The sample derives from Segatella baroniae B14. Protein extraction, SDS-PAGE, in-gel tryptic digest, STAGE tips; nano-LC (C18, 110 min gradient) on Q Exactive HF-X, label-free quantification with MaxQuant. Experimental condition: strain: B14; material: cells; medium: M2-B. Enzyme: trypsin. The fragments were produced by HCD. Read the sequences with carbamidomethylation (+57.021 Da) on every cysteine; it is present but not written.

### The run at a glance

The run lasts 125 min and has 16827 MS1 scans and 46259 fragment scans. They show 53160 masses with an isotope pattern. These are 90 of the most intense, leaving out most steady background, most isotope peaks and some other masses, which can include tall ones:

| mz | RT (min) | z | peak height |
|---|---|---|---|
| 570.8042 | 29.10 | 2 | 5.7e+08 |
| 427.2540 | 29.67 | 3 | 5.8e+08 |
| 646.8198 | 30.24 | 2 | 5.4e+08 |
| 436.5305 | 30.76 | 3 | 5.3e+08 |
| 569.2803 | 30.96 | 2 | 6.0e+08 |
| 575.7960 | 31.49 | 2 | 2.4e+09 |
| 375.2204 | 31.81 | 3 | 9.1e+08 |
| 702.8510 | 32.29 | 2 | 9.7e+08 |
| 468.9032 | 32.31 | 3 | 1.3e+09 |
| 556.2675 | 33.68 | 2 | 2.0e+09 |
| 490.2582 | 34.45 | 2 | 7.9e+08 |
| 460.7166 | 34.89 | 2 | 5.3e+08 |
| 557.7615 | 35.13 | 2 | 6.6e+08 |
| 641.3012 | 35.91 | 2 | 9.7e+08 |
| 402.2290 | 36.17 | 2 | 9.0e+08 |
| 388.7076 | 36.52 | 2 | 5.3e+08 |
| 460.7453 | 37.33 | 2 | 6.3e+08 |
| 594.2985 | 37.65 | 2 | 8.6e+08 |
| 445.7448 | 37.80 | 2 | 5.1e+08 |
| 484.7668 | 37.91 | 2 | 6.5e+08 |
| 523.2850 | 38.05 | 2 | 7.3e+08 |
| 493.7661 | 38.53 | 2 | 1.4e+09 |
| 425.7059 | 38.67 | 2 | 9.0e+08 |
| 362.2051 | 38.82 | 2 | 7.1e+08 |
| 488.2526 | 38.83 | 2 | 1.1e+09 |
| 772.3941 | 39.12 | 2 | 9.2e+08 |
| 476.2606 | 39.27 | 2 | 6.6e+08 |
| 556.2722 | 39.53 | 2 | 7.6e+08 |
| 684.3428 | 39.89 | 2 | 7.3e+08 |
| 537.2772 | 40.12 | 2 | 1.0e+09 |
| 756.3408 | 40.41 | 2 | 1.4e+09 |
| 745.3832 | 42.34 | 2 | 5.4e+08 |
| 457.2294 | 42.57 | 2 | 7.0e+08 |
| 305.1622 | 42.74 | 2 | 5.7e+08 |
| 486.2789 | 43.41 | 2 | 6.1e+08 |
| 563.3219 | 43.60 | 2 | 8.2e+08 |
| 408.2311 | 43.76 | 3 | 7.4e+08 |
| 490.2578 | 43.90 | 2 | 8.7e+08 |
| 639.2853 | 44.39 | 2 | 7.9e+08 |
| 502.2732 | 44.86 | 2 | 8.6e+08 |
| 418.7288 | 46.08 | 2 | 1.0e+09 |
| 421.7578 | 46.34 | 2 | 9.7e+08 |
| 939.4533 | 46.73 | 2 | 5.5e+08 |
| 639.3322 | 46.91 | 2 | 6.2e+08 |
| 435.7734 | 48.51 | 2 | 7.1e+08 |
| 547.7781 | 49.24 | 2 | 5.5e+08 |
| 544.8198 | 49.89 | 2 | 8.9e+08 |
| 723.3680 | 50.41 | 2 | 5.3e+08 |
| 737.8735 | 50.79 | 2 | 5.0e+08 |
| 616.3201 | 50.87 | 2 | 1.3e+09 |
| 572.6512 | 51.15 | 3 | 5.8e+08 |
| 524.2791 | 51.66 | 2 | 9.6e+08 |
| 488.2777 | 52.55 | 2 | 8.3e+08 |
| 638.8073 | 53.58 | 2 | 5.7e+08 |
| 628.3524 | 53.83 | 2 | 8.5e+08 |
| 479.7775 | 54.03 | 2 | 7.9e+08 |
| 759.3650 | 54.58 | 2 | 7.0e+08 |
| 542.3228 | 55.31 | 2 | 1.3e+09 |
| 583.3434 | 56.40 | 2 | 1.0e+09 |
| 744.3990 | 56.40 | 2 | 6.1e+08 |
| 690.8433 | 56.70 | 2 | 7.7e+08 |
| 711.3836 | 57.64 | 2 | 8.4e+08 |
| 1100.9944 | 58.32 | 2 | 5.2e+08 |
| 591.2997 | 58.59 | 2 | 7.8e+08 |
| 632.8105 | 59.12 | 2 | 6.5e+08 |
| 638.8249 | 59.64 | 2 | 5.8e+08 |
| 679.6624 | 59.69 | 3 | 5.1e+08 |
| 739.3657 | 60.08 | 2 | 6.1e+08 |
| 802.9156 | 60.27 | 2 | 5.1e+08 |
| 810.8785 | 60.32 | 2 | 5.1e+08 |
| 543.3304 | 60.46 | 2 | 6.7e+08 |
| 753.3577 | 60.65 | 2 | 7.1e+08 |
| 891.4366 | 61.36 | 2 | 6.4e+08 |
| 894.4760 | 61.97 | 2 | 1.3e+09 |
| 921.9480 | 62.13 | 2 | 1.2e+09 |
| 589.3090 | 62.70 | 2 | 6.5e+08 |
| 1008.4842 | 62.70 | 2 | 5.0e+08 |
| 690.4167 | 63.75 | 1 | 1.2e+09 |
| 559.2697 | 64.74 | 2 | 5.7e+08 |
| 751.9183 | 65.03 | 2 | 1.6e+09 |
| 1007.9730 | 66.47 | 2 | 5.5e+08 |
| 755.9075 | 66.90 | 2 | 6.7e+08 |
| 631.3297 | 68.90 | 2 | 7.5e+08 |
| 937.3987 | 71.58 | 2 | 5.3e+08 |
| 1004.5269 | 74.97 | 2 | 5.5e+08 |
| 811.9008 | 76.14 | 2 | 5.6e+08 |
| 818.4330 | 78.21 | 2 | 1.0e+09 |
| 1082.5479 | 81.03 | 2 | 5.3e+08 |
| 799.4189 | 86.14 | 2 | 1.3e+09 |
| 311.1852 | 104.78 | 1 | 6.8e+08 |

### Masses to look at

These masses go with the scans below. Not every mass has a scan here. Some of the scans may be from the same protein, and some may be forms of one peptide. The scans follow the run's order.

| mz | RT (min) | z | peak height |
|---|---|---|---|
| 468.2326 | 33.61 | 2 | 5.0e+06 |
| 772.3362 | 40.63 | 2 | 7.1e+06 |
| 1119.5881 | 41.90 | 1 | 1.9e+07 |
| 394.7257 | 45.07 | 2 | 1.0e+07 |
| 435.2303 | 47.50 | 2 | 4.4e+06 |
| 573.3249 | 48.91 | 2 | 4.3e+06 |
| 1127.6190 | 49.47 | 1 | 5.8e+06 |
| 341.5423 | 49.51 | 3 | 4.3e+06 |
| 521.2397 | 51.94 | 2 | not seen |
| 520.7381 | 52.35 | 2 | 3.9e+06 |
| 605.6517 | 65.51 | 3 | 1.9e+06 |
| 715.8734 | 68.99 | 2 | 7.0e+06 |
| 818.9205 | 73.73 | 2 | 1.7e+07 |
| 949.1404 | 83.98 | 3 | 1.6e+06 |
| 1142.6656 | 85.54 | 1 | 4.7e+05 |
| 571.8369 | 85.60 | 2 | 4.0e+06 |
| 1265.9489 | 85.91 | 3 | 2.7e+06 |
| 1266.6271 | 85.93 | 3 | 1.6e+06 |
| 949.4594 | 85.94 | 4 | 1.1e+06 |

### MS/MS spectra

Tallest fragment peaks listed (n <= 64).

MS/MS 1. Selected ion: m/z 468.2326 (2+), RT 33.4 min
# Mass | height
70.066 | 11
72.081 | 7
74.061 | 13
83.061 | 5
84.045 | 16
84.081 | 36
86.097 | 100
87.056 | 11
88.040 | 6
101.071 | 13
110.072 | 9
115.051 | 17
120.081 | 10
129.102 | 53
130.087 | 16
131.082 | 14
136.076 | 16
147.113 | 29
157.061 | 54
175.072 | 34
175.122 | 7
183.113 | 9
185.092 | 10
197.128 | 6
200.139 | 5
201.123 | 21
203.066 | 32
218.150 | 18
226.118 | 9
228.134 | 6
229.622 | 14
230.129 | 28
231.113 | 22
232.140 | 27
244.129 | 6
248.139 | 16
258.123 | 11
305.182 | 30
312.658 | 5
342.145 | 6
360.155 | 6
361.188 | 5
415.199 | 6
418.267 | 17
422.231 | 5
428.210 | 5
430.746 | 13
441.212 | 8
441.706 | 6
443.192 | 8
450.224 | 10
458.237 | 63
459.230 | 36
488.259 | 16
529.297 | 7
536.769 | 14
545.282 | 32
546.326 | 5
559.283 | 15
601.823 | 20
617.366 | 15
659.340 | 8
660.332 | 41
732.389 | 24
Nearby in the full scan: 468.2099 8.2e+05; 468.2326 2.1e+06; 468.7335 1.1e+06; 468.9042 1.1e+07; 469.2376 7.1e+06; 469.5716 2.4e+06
Identified fragments: 175.122 y1 +R, 232.140 y2 +G, 458.237 y4 +PE, 229.622 y4(2+), 559.283 y5 +T, 660.332 y6 +T, 441.212 y4-NH3, 258.123 b2-H2O, 360.155 b3-NH3, 101.071 a1, 248.139 a2, 459.230 p-H2O(2+), 70.066 immonium P, 74.061 immonium T, 84.045 immonium E-H2O, 120.081 immonium F
Sequence: QFTTPEGR (0.99)
Protein: ATP-dependent 6-phosphofructokinase (pfkA, D8DW45, Segatella baroniae)
Further peaks fit a co-eluting peptide: SDLNDKDAQLSAK, charge 3, m/z 468.90; its peaks: 147.113 y1, 203.066 b2, 218.150 y2, 305.182 y3, 418.267 y4, 546.326 y5, 617.366 y6, 732.389 y7

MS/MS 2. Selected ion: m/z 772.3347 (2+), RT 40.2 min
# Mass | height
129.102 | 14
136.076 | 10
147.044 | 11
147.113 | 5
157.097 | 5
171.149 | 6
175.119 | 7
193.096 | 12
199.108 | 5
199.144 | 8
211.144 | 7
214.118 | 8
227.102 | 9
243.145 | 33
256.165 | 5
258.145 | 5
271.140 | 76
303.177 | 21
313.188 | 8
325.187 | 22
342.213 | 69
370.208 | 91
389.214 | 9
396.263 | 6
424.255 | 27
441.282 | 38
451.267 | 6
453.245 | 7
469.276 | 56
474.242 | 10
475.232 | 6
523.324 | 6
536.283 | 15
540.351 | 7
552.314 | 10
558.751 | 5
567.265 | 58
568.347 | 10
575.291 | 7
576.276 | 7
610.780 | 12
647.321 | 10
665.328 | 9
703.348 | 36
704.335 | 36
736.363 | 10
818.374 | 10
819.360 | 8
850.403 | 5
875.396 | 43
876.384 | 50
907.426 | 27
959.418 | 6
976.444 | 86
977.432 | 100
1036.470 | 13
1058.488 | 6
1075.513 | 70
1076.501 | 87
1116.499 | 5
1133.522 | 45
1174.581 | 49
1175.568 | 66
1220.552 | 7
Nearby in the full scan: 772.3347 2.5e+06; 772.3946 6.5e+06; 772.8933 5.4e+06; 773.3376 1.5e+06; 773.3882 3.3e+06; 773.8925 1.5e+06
Identified fragments: none
Sequence: unknown
Several fragments fit a peptide of similar m/z: VGGGVVVTGDGATGNAGR, charge 2, m/z 772.39; its peaks: 157.097 b2, 175.119 y1, 214.118 b3, 271.140 b4, 303.177 y3, 370.208 b5, 469.276 b6, 474.242 y5, 568.347 b7, 575.291 y6, 703.348 y8, 818.374 y9, 875.396 y10, 976.444 y11, 1075.513 y12, 1174.581 y13

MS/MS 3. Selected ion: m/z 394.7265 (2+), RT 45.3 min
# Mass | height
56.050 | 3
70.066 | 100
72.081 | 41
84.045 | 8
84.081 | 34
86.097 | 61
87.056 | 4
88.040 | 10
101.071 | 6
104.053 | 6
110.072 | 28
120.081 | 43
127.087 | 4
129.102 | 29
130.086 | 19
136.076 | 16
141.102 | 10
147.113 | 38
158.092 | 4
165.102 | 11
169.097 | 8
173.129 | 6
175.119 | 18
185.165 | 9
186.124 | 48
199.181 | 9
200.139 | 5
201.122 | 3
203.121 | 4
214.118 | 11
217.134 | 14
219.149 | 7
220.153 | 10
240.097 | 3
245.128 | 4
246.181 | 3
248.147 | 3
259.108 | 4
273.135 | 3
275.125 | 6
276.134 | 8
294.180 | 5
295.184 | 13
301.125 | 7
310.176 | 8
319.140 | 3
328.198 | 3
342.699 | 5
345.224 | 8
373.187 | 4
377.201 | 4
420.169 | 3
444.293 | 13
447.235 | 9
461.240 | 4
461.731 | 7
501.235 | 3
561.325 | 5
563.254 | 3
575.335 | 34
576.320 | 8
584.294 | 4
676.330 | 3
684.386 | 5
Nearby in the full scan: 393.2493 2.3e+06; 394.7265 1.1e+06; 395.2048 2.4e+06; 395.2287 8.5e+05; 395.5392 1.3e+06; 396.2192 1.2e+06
Identified fragments: 175.119 y1 +R, 345.224 y3 +GI, 444.293 y4 +V, 575.335 y5 +M, 214.118 b2 +NV, 158.092 y1-NH3, 328.198 y3-NH3, 87.056 a1, 186.124 a2, 72.081 immonium V, 86.097 immonium L/I, 104.053 immonium M
Sequence: NVMVGIR (0.65)
Protein: ATP-dependent 6-phosphofructokinase (pfkA, D8DW45, Segatella baroniae), if the peptide is right

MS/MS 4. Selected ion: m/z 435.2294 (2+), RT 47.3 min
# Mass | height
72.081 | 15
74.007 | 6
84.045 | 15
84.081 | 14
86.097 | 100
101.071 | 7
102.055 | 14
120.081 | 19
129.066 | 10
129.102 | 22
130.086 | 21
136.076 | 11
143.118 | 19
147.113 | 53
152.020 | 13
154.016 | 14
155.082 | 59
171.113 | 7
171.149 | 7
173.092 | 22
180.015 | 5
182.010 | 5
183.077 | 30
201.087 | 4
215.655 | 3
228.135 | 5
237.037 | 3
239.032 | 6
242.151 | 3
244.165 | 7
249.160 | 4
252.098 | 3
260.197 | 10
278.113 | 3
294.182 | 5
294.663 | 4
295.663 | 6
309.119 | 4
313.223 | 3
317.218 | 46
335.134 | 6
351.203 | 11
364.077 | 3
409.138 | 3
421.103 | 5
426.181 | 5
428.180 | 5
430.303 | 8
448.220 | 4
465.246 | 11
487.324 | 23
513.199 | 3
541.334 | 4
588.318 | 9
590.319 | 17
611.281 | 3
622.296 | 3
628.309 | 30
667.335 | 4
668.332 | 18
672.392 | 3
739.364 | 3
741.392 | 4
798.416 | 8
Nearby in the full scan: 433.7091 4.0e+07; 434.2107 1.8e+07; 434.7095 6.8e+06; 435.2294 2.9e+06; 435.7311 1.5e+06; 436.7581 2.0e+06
Identified fragments: 147.113 y1 +K, 294.182 y2 +F, 351.203 y3 +G, 465.246 y4 +N, 628.309 y5 +Y, 741.392 y6 +I, 798.416 y7 +G, 129.066 b2 +AG, 242.151 b3 +I, 129.102 y1-H2O, 130.086 y1-NH3, 448.220 y4-NH3, 611.281 y5-NH3, 101.071 a2, 335.134 int(YNG), 84.081 immonium K-NH3, 86.097 immonium L/I, 120.081 immonium F, 136.076 immonium Y
Sequence: AGIYNGFK (0.98)
Protein: ATP-dependent 6-phosphofructokinase (pfkA, D8DW45, Segatella baroniae)

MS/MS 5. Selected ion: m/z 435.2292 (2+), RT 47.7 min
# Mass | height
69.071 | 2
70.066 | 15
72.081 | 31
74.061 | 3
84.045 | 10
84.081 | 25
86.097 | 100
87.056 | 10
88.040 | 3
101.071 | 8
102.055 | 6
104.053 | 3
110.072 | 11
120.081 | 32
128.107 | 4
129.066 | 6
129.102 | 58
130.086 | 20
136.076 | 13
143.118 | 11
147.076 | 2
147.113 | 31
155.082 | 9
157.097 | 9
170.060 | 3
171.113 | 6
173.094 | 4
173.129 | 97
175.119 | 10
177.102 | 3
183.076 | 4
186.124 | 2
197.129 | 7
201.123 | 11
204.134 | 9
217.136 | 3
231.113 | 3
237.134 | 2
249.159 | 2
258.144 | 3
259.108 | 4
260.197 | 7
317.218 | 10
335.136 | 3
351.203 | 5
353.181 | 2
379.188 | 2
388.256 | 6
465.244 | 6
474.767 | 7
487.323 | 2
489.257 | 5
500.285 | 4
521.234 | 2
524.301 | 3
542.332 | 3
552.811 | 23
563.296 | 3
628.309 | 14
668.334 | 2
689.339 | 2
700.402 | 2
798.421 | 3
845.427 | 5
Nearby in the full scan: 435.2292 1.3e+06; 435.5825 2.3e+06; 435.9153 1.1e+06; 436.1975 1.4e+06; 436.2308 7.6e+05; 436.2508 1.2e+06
The same precursor as scan 4 and at about the same time. Shared peaks include that scan's b2, y1, y3, y4, y5 and y7.
Identified fragments: 147.113 y1 +K, 351.203 y3 +GF, 465.244 y4 +N, 628.309 y5 +Y, 798.421 y7 +GI, 129.066 b2 +AG, 129.102 y1-H2O, 130.086 y1-NH3, 101.071 a2, 335.136 int(YNG), 84.081 immonium K-NH3, 86.097 immonium L/I, 87.056 immonium N, 120.081 immonium F, 136.076 immonium Y
Sequence: AGIYNGFK (0.95)
Protein: ATP-dependent 6-phosphofructokinase (pfkA, D8DW45, Segatella baroniae)

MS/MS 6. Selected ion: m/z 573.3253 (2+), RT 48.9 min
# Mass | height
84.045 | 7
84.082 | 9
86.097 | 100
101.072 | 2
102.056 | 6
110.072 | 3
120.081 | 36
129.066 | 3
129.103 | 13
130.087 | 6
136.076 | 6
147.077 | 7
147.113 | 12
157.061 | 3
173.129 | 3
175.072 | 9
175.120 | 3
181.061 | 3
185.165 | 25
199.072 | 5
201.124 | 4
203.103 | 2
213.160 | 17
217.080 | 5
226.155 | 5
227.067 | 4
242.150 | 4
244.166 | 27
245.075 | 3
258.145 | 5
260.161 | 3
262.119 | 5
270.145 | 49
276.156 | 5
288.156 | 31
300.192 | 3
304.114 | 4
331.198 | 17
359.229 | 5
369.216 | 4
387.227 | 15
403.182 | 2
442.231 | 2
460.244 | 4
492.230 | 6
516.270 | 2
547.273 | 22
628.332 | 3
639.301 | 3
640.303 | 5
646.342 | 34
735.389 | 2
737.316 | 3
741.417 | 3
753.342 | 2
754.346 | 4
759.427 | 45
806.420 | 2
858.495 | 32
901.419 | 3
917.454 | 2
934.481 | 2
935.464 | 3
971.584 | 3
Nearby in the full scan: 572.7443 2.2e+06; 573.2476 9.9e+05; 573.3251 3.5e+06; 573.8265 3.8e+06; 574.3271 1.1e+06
Identified fragments: 147.113 y1 +K, 244.166 y2 +P, 331.198 y3 +S, 460.244 y4 +E, 547.273 y5 +S, 646.342 y6 +V, 759.427 y7 +I, 858.495 y8 +V, 971.584 y9 +I, 175.072 b2 +SS, 288.156 b3 +I, 387.227 b4 +V, 129.103 y1-H2O, 130.087 y1-NH3, 226.155 y2-H2O, 442.231 y4-H2O, 628.332 y6-H2O, 741.417 y7-H2O, 157.061 b2-H2O, 270.145 b3-H2O, 369.216 b4-H2O, 147.077 a2, 260.161 a3, 359.229 a4, 173.129 int(SI-CO), 185.165 int(IV-CO), 201.124 int(SI), 213.160 int(IV), 300.192 int(SIV), 304.114 int(SES), 403.182 int(VSES), 84.045 immonium E-H2O, 84.082 immonium K-NH3, 86.097 immonium L/I, 102.056 immonium E
Sequence: SSIVIVSESPK (0.99)
Protein: ATP-dependent 6-phosphofructokinase (pfkA, D8DW45, Segatella baroniae)

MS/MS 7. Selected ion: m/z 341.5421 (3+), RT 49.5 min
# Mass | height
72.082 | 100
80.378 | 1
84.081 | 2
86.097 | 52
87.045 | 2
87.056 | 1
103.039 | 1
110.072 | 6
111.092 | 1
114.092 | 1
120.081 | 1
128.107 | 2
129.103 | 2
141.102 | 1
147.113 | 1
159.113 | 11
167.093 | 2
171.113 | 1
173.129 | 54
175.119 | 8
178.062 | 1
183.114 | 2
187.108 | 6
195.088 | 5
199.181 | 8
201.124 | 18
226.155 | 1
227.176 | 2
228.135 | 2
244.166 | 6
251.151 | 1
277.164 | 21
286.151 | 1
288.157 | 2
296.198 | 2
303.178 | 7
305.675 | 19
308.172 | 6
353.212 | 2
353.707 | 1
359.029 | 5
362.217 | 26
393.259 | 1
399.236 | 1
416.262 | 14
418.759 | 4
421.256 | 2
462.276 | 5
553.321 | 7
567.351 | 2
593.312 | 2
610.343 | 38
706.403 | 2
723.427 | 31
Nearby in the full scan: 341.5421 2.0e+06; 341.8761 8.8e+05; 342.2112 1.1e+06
Identified fragments: 175.119 y1 +R, 303.178 y2 +Q, 416.262 y3 +L, 553.321 y4 +H, 277.164 y4(2+), 610.343 y5 +G, 305.675 y5(2+), 723.427 y6 +L, 362.217 y6(2+), 418.759 y7(2+) +I, 462.276 y8(2+) +S, 187.108 b2 +VS, 286.151 y2-NH3, 399.236 y3-NH3, 593.312 y5-NH3, 706.403 y6-NH3, 353.707 y6-NH3(2+), 159.113 a2, 167.093 int(GH-CO), 171.113 int(LG), 173.129 int(SI-CO), 183.114 int(SI-H2O), 195.088 int(GH), 199.181 int(IL-CO), 201.124 int(SI), 227.176 int(IL), 251.151 int(HL), 308.172 int(LGH), 421.256 int(ILGH), 72.082 immonium V, 86.097 immonium L/I, 110.072 immonium H
Sequence: VSILGHLQR (0.99)
Protein: ATP-dependent 6-phosphofructokinase (pfkA, D8DW45, Segatella baroniae)

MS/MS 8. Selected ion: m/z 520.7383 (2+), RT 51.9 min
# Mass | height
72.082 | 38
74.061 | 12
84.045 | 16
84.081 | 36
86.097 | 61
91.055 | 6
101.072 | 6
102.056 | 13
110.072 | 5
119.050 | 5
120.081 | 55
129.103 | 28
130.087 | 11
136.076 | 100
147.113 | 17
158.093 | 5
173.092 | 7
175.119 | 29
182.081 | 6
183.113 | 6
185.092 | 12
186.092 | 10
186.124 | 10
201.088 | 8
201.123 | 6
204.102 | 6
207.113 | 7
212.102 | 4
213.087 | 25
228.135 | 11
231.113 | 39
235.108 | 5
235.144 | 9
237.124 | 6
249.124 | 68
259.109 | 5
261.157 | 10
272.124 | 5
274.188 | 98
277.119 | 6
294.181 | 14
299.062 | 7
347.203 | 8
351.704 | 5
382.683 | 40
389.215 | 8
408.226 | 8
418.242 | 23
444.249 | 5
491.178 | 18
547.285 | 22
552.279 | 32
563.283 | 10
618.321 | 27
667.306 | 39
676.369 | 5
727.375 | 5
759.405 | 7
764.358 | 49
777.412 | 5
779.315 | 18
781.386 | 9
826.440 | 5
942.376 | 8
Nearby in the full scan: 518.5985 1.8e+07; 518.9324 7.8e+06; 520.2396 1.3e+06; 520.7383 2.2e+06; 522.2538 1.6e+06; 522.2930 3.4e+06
Identified fragments: 175.119 y1 +R, 274.188 y2 +V, 389.215 y3 +D, 552.279 y4 +Y, 667.306 y5 +D, 764.358 y6 +P, 382.683 y6(2+), 277.119 b2 +EF, 158.093 y1-NH3, 259.109 b2-H2O, 102.056 a1, 249.124 a2, 185.092 int(PD-CO), 213.087 int(PD), 491.178 int(PDYD), 72.082 immonium V, 84.045 immonium E-H2O, 120.081 immonium F, 136.076 immonium Y
Sequence: EFPDYDVR (0.99)
Protein: ATP-dependent 6-phosphofructokinase (pfkA, D8DW45, Segatella baroniae)
Further peaks fit a co-eluting peptide: KAEAYLTYAEATAR, charge 3, m/z 519.94; its peaks: 347.203 y3, 418.242 y4, 547.285 y5, 563.283 b5, 618.321 y6, 676.369 b6, 777.412 b7, 781.386 y7

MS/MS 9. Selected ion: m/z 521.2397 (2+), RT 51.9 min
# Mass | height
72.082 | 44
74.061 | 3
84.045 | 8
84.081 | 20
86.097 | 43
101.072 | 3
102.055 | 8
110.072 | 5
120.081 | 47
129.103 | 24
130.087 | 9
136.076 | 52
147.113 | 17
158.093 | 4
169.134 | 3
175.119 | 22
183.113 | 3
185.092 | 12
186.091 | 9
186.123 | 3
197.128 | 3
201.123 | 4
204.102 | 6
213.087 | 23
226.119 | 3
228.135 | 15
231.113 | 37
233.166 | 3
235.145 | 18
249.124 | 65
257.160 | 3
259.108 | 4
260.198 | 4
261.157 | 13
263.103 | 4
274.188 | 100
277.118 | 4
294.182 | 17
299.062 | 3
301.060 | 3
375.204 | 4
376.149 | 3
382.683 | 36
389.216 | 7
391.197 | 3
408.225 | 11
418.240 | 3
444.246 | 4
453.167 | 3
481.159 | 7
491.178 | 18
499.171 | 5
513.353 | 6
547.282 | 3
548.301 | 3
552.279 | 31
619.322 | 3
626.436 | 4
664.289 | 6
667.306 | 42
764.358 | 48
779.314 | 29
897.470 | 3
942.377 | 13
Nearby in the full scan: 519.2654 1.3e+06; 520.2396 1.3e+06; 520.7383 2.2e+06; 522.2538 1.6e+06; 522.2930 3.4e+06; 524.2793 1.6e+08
Identified fragments: 175.119 y1 +R, 274.188 y2 +V, 389.216 y3 +D, 552.279 y4 +Y, 667.306 y5 +D, 764.358 y6 +P, 382.683 y6(2+), 277.118 b2 +EF, 158.093 y1-NH3, 257.160 y2-NH3, 259.108 b2-H2O, 102.055 a1, 249.124 a2, 185.092 int(PD-CO), 213.087 int(PD), 376.149 int(PDY), 491.178 int(PDYD), 72.082 immonium V, 84.045 immonium E-H2O, 120.081 immonium F, 136.076 immonium Y
Sequence: EFPDYDVR selected as M+1 (0.99)
Protein: ATP-dependent 6-phosphofructokinase (pfkA, D8DW45, Segatella baroniae)

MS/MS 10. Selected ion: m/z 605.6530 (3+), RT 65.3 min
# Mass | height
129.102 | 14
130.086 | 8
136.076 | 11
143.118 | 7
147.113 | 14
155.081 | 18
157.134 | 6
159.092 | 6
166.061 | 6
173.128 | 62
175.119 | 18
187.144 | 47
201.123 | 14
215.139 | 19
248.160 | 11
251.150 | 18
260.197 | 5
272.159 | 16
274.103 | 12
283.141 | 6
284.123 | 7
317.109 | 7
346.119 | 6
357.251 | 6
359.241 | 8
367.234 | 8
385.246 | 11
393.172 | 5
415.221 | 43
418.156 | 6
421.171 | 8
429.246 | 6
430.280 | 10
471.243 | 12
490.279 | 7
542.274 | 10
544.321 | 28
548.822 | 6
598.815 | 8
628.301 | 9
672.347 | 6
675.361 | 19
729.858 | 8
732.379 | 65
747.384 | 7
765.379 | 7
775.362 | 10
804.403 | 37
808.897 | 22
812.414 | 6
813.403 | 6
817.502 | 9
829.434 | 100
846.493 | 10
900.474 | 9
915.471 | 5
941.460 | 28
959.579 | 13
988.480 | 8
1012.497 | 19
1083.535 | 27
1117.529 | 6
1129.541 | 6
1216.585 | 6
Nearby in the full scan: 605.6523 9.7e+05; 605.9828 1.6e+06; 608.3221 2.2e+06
Identified fragments: 175.119 y1 +R, 359.241 y3 +AI, 430.280 y4 +A, 544.321 y5 +N, 675.361 y6 +M, 732.379 y7 +G, 829.434 y8 +P, 415.221 y8(2+), 900.474 y9 +A, 1129.541 y12 +GGD, 1216.585 y13 +S, 215.139 b2 +TI, 272.159 b3 +G, 385.246 b4 +I, 915.471 b10, 812.414 y8-NH3, 367.234 b4-H2O, 187.144 a2, 357.251 a4, 155.081 int(PG), 284.123 int(DAP), 317.109 int(SGGD)
Sequence: TIGILTSGGDAPGMNAAIR (0.99)
Protein: ATP-dependent 6-phosphofructokinase (pfkA, D8DW45, Segatella baroniae)

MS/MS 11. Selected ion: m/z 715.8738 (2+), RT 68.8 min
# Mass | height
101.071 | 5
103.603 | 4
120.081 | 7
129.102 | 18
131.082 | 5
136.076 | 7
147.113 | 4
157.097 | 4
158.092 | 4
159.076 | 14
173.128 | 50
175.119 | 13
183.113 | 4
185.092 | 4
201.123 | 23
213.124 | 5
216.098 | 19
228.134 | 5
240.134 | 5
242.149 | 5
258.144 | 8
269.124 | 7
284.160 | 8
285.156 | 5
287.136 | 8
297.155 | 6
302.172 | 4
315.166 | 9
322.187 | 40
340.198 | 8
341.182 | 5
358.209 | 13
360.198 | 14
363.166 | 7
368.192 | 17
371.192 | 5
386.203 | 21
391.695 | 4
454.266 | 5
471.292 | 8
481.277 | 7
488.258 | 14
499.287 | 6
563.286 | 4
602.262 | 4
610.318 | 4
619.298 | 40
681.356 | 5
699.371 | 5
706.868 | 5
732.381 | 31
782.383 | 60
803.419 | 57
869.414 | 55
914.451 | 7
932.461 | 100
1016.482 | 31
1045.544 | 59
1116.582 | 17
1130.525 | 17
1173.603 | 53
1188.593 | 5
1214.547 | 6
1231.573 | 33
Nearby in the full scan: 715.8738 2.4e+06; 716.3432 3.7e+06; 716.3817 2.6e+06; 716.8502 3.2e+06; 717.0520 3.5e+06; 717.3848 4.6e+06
Identified fragments: 175.119 y1 +R, 360.198 y3 +GQ, 488.258 y4 +Q, 619.298 y5 +M, 732.381 y6 +I, 803.419 y7 +A, 932.461 y8 +E, 1045.544 y9 +I, 1116.582 y10 +A, 1173.603 y11 +G, 159.076 b2 +TG, 258.144 b3 +V, 315.166 b4 +G, 386.203 b5 +A, 499.287 b6 +I, 699.371 b8 +EA, 158.092 y1-NH3, 914.451 y8-H2O, 240.134 b3-H2O, 297.155 b4-H2O, 368.192 b5-H2O, 481.277 b6-H2O, 610.318 b7-H2O, 681.356 b8-H2O, 131.082 a2, 358.209 a5, 471.292 a6, 706.868 p-H2O(2+), 129.102 int(GV-CO), 157.097 int(GV), 228.134 int(VGA), 242.149 int(GAI), 285.156 int(GVGA), 371.192 int(GAIE), 101.071 immonium Q
Sequence: TGVGAIEAIMQGQR (0.99)
Protein: ATP-dependent 6-phosphofructokinase (pfkA, D8DW45, Segatella baroniae)
Further peaks fit a co-eluting peptide: TVTNFSPTFDFR, charge 2, m/z 716.35; its peaks: 201.123 b2, 302.172 b3, 322.187 y2, 563.286 b5, 782.383 y6, 869.414 y7, 1016.482 y8, 1130.525 y9, 1231.573 y10

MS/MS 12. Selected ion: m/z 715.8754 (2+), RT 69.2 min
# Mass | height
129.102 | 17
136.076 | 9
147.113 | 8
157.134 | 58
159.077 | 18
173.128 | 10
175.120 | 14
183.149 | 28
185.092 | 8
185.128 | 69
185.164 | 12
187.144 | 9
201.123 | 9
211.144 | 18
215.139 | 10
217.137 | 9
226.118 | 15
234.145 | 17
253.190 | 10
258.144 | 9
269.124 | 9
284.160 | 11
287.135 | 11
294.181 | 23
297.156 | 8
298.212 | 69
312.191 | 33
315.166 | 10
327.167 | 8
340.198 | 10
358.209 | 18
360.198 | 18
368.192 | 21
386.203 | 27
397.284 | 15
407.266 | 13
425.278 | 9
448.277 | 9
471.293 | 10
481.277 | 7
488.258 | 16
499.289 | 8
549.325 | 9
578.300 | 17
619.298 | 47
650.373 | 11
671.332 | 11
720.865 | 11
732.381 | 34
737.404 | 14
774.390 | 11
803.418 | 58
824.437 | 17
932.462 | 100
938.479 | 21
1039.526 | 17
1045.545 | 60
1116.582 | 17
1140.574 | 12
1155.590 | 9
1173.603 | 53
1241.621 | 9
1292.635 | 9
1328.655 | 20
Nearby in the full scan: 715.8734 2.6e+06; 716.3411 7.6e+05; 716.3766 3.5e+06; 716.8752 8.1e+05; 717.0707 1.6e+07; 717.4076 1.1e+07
The same precursor as scan 11 and at about the same time. Recurring here: scan 11's y4, y5, y6, y7, y8, y9, y10 and y11.
Identified fragments: 175.120 y1 +R, 360.198 y3 +GQ, 488.258 y4 +Q, 619.298 y5 +M, 732.381 y6 +I, 803.418 y7 +A, 932.462 y8 +E, 1045.545 y9 +I, 1116.582 y10 +A, 1173.603 y11 +G, 159.077 b2 +TG, 258.144 b3 +V, 315.166 b4 +G, 386.203 b5 +A, 499.289 b6 +I, 1155.590 y11-H2O, 578.300 y11-H2O(2+), 297.156 b4-H2O, 368.192 b5-H2O, 481.277 b6-H2O, 358.209 a5, 471.293 a6, 157.134 int(AI-CO), 185.128 int(AI)
Sequence: TGVGAIEAIMQGQR (0.99)
Protein: ATP-dependent 6-phosphofructokinase (pfkA, D8DW45, Segatella baroniae)

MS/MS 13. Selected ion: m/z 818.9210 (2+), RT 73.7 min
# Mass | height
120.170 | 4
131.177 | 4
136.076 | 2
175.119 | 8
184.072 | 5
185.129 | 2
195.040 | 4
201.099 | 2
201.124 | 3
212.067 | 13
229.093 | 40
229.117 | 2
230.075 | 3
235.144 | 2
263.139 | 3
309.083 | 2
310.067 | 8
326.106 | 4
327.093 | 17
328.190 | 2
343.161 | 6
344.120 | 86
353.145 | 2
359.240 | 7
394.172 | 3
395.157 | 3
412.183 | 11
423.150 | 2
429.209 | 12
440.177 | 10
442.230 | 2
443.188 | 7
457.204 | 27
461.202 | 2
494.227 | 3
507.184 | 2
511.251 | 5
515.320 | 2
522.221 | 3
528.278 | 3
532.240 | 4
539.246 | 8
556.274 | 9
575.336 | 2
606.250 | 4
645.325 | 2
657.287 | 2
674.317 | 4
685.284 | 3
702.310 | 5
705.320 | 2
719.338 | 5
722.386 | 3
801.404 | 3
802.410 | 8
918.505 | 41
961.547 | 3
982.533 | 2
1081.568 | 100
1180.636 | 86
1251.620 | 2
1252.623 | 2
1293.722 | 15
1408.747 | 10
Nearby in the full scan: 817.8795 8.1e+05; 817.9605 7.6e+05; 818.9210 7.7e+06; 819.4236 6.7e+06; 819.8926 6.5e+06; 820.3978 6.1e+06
Identified fragments: 175.119 y1 +R, 359.240 y3 +AI, 722.386 y6 +FSE, 918.505 y8 +VP, 1081.568 y9 +Y, 1180.636 y10 +V, 1293.722 y11 +I, 1408.747 y12 +D, 229.093 b2 +NN, 344.120 b3 +D, 457.204 b4 +I, 556.274 b5 +V, 719.338 b6 +Y, 802.410 y7-NH3, 212.067 b2-NH3, 326.106 b3-H2O, 327.093 b3-NH3, 440.177 b4-NH3, 539.246 b5-NH3, 702.310 b6-NH3, 201.099 a2, 429.209 a4, 528.278 a5, 185.129 int(AI), 201.124 int(DI-CO), 229.117 int(DI), 235.144 int(VY-CO), 263.139 int(VY), 343.161 int(NDI), 442.230 int(NDIV), 461.202 int(PFSE), 532.240 int(PFSEA), 645.325 int(PFSEAI), 136.076 immonium Y
Sequence: NNDIVYVPFSEAIR (0.99)
Protein: ATP-dependent 6-phosphofructokinase (pfkA, D8DW45, Segatella baroniae)

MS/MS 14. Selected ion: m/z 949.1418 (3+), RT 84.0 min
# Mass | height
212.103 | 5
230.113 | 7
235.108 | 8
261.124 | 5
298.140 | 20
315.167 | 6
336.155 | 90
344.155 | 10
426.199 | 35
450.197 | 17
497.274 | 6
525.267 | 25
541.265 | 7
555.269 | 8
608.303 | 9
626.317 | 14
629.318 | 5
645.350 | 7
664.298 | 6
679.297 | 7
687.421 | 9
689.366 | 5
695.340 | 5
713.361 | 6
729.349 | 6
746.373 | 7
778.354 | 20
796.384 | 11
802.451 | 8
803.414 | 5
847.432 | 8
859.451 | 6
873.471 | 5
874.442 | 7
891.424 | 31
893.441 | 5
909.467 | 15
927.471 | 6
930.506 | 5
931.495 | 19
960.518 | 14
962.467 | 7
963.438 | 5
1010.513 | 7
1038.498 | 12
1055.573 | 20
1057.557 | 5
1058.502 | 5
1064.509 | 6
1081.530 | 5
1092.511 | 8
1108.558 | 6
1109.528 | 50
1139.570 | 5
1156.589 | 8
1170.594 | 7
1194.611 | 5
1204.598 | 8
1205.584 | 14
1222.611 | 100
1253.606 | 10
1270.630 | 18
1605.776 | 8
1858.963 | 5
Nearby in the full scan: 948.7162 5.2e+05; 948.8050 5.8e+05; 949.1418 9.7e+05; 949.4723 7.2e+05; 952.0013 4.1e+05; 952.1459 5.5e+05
Identified fragments: none
Sequence: unassigned

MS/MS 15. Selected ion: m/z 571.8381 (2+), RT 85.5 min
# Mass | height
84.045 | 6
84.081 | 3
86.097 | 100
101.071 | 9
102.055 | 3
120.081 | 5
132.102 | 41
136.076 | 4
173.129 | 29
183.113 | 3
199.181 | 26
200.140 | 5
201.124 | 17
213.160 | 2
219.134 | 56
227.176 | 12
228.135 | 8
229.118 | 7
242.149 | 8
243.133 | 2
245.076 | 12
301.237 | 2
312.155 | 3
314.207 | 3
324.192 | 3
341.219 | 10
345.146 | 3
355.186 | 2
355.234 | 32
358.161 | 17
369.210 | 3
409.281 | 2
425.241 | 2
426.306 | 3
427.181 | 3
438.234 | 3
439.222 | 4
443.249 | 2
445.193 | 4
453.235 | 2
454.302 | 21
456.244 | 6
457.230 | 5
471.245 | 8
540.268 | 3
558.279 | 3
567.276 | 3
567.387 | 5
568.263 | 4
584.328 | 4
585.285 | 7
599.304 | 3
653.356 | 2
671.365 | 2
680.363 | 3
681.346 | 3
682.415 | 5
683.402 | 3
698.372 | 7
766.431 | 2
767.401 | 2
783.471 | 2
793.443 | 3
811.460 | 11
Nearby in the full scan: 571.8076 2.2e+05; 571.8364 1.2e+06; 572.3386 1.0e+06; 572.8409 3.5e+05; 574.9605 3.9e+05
Identified fragments: 132.102 y1 +I, 219.134 y2 +S, 227.176 b2 +LI, 355.234 b3 +Q, 454.302 b4 +V, 567.387 b5 +L, 682.415 b6 +D, 811.460 b7 +E, 201.124 y2-H2O, 314.207 y3-H2O, 443.249 y4-H2O, 558.279 y5-H2O, 671.365 y6-H2O, 793.443 b7-H2O, 199.181 a2, 426.306 a4, 200.140 int(QV-CO), 213.160 int(VL), 228.135 int(QV), 229.118 int(LD), 242.149 int(IQ), 243.133 int(EL), 245.076 int(DE), 341.219 int(IQV), 358.161 int(LDE), 445.193 int(DELS), 456.244 int(QVLD), 457.230 int(VLDE), 471.245 int(LDEL), 84.045 immonium E-H2O, 86.097 immonium L/I, 101.071 immonium Q, 102.055 immonium E
Sequence: LIQVLDELSI (0.99)
Protein: ATP-dependent 6-phosphofructokinase (pfkA, D8DW45, Segatella baroniae)

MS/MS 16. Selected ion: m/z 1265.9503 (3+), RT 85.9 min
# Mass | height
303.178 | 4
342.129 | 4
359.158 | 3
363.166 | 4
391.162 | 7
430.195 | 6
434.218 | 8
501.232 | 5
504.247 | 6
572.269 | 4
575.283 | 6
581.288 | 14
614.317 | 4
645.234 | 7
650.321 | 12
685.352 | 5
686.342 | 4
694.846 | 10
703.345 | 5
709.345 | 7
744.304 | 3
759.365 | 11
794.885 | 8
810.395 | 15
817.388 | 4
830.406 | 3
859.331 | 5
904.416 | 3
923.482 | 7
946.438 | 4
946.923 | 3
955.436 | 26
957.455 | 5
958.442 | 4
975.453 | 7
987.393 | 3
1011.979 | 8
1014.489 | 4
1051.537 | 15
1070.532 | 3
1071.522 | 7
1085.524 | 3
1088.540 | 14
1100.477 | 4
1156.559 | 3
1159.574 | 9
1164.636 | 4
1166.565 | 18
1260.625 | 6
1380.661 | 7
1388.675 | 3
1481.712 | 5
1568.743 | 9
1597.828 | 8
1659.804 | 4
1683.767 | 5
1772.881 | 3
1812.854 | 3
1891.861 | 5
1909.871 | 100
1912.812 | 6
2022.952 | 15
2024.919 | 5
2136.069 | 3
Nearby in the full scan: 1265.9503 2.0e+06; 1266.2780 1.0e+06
Identified fragments: 303.178 y2 +QR, 434.218 y3 +M, 581.288 y4 +F, 709.345 y5 +Q, 810.395 y6 +T, 923.482 y7 +L, 1051.537 y8 +Q, 1166.565 y9 +D, 1380.661 y11 +DV, 1481.712 y12 +T, 1568.743 y13 +S, 1683.767 y14 +D, 1909.871 y16 +PE, 955.436 y16(2+), 2022.952 y17 +I, 1011.979 y17(2+), 391.162 b4, 504.247 b5 +L, 575.283 b6 +A, 703.345 b7 +Q, 817.388 b8 +N, 904.416 b9 +S, 975.453 b10 +A, 1088.540 b11 +I, 1159.574 b12 +A, 1260.625 b13 +T, 1388.675 b15 +GA, 1659.804 b18 +EAA, 1772.881 b19 +I, 1891.861 y16-H2O, 946.438 y16-H2O(2+), 946.923 y16-NH3(2+), 957.455 b10-H2O, 1070.532 b11-H2O, 1071.522 b11-NH3, 363.166 a4, 342.129 int(PED), 359.158 int(TGAE), 645.234 int(PEDSTD)
Sequence: DAGFLAQNSAIATGAEAAIIPEDSTDVDQLTQFMQR selected as M+1 (0.99)
Protein: ATP-dependent 6-phosphofructokinase (pfkA, D8DW45, Segatella baroniae)

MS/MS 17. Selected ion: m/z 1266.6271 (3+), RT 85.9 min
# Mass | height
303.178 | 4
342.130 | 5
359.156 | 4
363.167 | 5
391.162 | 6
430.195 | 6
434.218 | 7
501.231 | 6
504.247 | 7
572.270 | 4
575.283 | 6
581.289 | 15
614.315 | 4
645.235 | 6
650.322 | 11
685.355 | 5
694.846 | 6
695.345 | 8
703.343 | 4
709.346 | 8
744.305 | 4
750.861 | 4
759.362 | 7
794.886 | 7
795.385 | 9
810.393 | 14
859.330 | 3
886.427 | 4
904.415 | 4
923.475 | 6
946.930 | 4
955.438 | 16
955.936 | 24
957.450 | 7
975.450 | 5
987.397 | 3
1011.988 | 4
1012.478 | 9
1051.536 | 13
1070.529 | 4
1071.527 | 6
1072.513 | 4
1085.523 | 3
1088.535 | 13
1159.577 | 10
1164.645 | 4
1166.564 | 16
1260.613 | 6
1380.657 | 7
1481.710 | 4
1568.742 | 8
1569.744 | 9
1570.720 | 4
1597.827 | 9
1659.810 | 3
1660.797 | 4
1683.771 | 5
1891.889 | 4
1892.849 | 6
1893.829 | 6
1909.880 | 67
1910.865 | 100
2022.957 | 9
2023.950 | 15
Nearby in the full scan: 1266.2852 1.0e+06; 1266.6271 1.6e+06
Identified fragments: 303.178 y2 +QR, 434.218 y3 +M, 581.289 y4 +F, 709.346 y5 +Q, 810.393 y6 +T, 923.475 y7 +L, 1051.536 y8 +Q, 1166.564 y9 +D, 1380.657 y11 +DV, 1481.710 y12 +T, 1568.742 y13 +S, 1683.771 y14 +D, 1909.880 y16 +PE, 955.438 y16(2+), 2022.957 y17 +I, 1011.988 y17(2+), 391.162 b4, 504.247 b5 +L, 575.283 b6 +A, 703.343 b7 +Q, 904.415 b9 +NS, 975.450 b10 +A, 1088.535 b11 +I, 1159.577 b12 +A, 1260.613 b13 +T, 1659.810 b18, 1892.849 y16-NH3, 946.930 y16-NH3(2+), 957.450 b10-H2O, 1070.529 b11-H2O, 1071.527 b11-NH3, 363.167 a4, 342.130 int(PED), 359.156 int(TGAE), 645.235 int(PEDSTD), 955.936 y16(2+) iso1, 1569.744 y13 iso1, 2023.950 y17 iso1
Sequence: DAGFLAQNSAIATGAEAAIIPEDSTDVDQLTQFMQR selected as M+3 (0.90)
Protein: ATP-dependent 6-phosphofructokinase (pfkA, D8DW45, Segatella baroniae)

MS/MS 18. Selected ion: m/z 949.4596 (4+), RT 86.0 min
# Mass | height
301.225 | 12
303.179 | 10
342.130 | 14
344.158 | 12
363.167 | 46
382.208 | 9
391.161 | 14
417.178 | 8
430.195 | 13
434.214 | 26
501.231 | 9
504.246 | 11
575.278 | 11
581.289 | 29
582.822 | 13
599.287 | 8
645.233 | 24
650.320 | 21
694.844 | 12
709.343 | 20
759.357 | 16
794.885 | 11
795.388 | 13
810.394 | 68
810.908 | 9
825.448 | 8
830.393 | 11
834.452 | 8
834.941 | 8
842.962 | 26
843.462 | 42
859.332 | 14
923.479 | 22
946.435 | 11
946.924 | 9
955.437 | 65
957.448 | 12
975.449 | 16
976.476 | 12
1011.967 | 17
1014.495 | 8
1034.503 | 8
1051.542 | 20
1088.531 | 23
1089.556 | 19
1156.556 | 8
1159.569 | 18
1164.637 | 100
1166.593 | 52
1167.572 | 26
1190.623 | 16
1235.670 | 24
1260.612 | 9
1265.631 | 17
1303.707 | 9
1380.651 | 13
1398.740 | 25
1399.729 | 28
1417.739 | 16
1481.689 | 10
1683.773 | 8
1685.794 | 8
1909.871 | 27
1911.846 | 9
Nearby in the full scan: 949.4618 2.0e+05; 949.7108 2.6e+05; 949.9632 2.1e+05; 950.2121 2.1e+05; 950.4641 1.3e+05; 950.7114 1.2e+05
Identified fragments: 303.179 y2 +QR, 434.214 y3 +M, 581.289 y4 +F, 709.343 y5 +Q, 810.394 y6 +T, 923.479 y7 +L, 1051.542 y8 +Q, 1265.631 y10 +VD, 1380.651 y11 +D, 1481.689 y12 +T, 1683.773 y14 +DS, 1909.871 y16 +PE, 955.437 y16(2+), 1011.967 y17(2+) +I, 391.161 b4, 504.246 b5 +L, 575.278 b6 +A, 975.449 b10, 1088.531 b11 +I, 1159.569 b12 +A, 1260.612 b13 +T, 1034.503 y8-NH3, 946.435 y16-H2O(2+), 946.924 y16-NH3(2+), 957.448 b10-H2O, 363.167 a4, 342.130 int(PED), 645.233 int(PEDSTD)
Sequence: DAGFLAQNSAIATGAEAAIIPEDSTDVDQLTQFMQR (0.99)
Protein: ATP-dependent 6-phosphofructokinase (pfkA, D8DW45, Segatella baroniae)

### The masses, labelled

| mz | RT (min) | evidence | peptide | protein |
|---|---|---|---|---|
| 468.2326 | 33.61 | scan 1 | QFTTPEGR | pfkA |
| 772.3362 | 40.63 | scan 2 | unlabelled | - |
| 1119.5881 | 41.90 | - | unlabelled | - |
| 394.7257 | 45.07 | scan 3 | NVMVGIR (uncertain) | pfkA, if the peptide is right |
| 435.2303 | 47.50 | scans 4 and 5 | AGIYNGFK | pfkA |
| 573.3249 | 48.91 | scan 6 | SSIVIVSESPK | pfkA |
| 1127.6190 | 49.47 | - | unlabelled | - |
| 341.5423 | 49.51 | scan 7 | VSILGHLQR | pfkA |
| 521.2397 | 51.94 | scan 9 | EFPDYDVR selected as M+1 | pfkA |
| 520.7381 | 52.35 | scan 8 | EFPDYDVR | pfkA |
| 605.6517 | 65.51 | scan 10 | TIGILTSGGDAPGMNAAIR | pfkA |
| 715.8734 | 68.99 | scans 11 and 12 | TGVGAIEAIMQGQR | pfkA |
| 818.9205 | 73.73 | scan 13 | NNDIVYVPFSEAIR | pfkA |
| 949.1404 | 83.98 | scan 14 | unlabelled | - |
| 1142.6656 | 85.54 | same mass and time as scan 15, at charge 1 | LIQVLDELSI | pfkA |
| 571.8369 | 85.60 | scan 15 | LIQVLDELSI | pfkA |
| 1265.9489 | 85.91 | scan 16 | DAGFLAQNSAIATGAEAAIIPEDSTDVDQLTQFMQR selected as M+1 | pfkA |
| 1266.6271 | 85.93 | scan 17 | DAGFLAQNSAIATGAEAAIIPEDSTDVDQLTQFMQR selected as M+3 | pfkA |
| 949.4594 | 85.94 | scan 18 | DAGFLAQNSAIATGAEAAIIPEDSTDVDQLTQFMQR | pfkA |

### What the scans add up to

- Scans 1, 4, 5, 6, 7, 8, 9, 10, 11, 12, 13, 15, 16, 17 and 18: 10 peptides of ATP-dependent 6-phosphofructokinase (pfkA, D8DW45, Segatella baroniae). These scans cover residues 6-24, 29-36, 78-85, 176-211, 219-229, 242-258, 273-286, 294-307 and 316-325 of its 325 residues. Scan 3 may belong here too.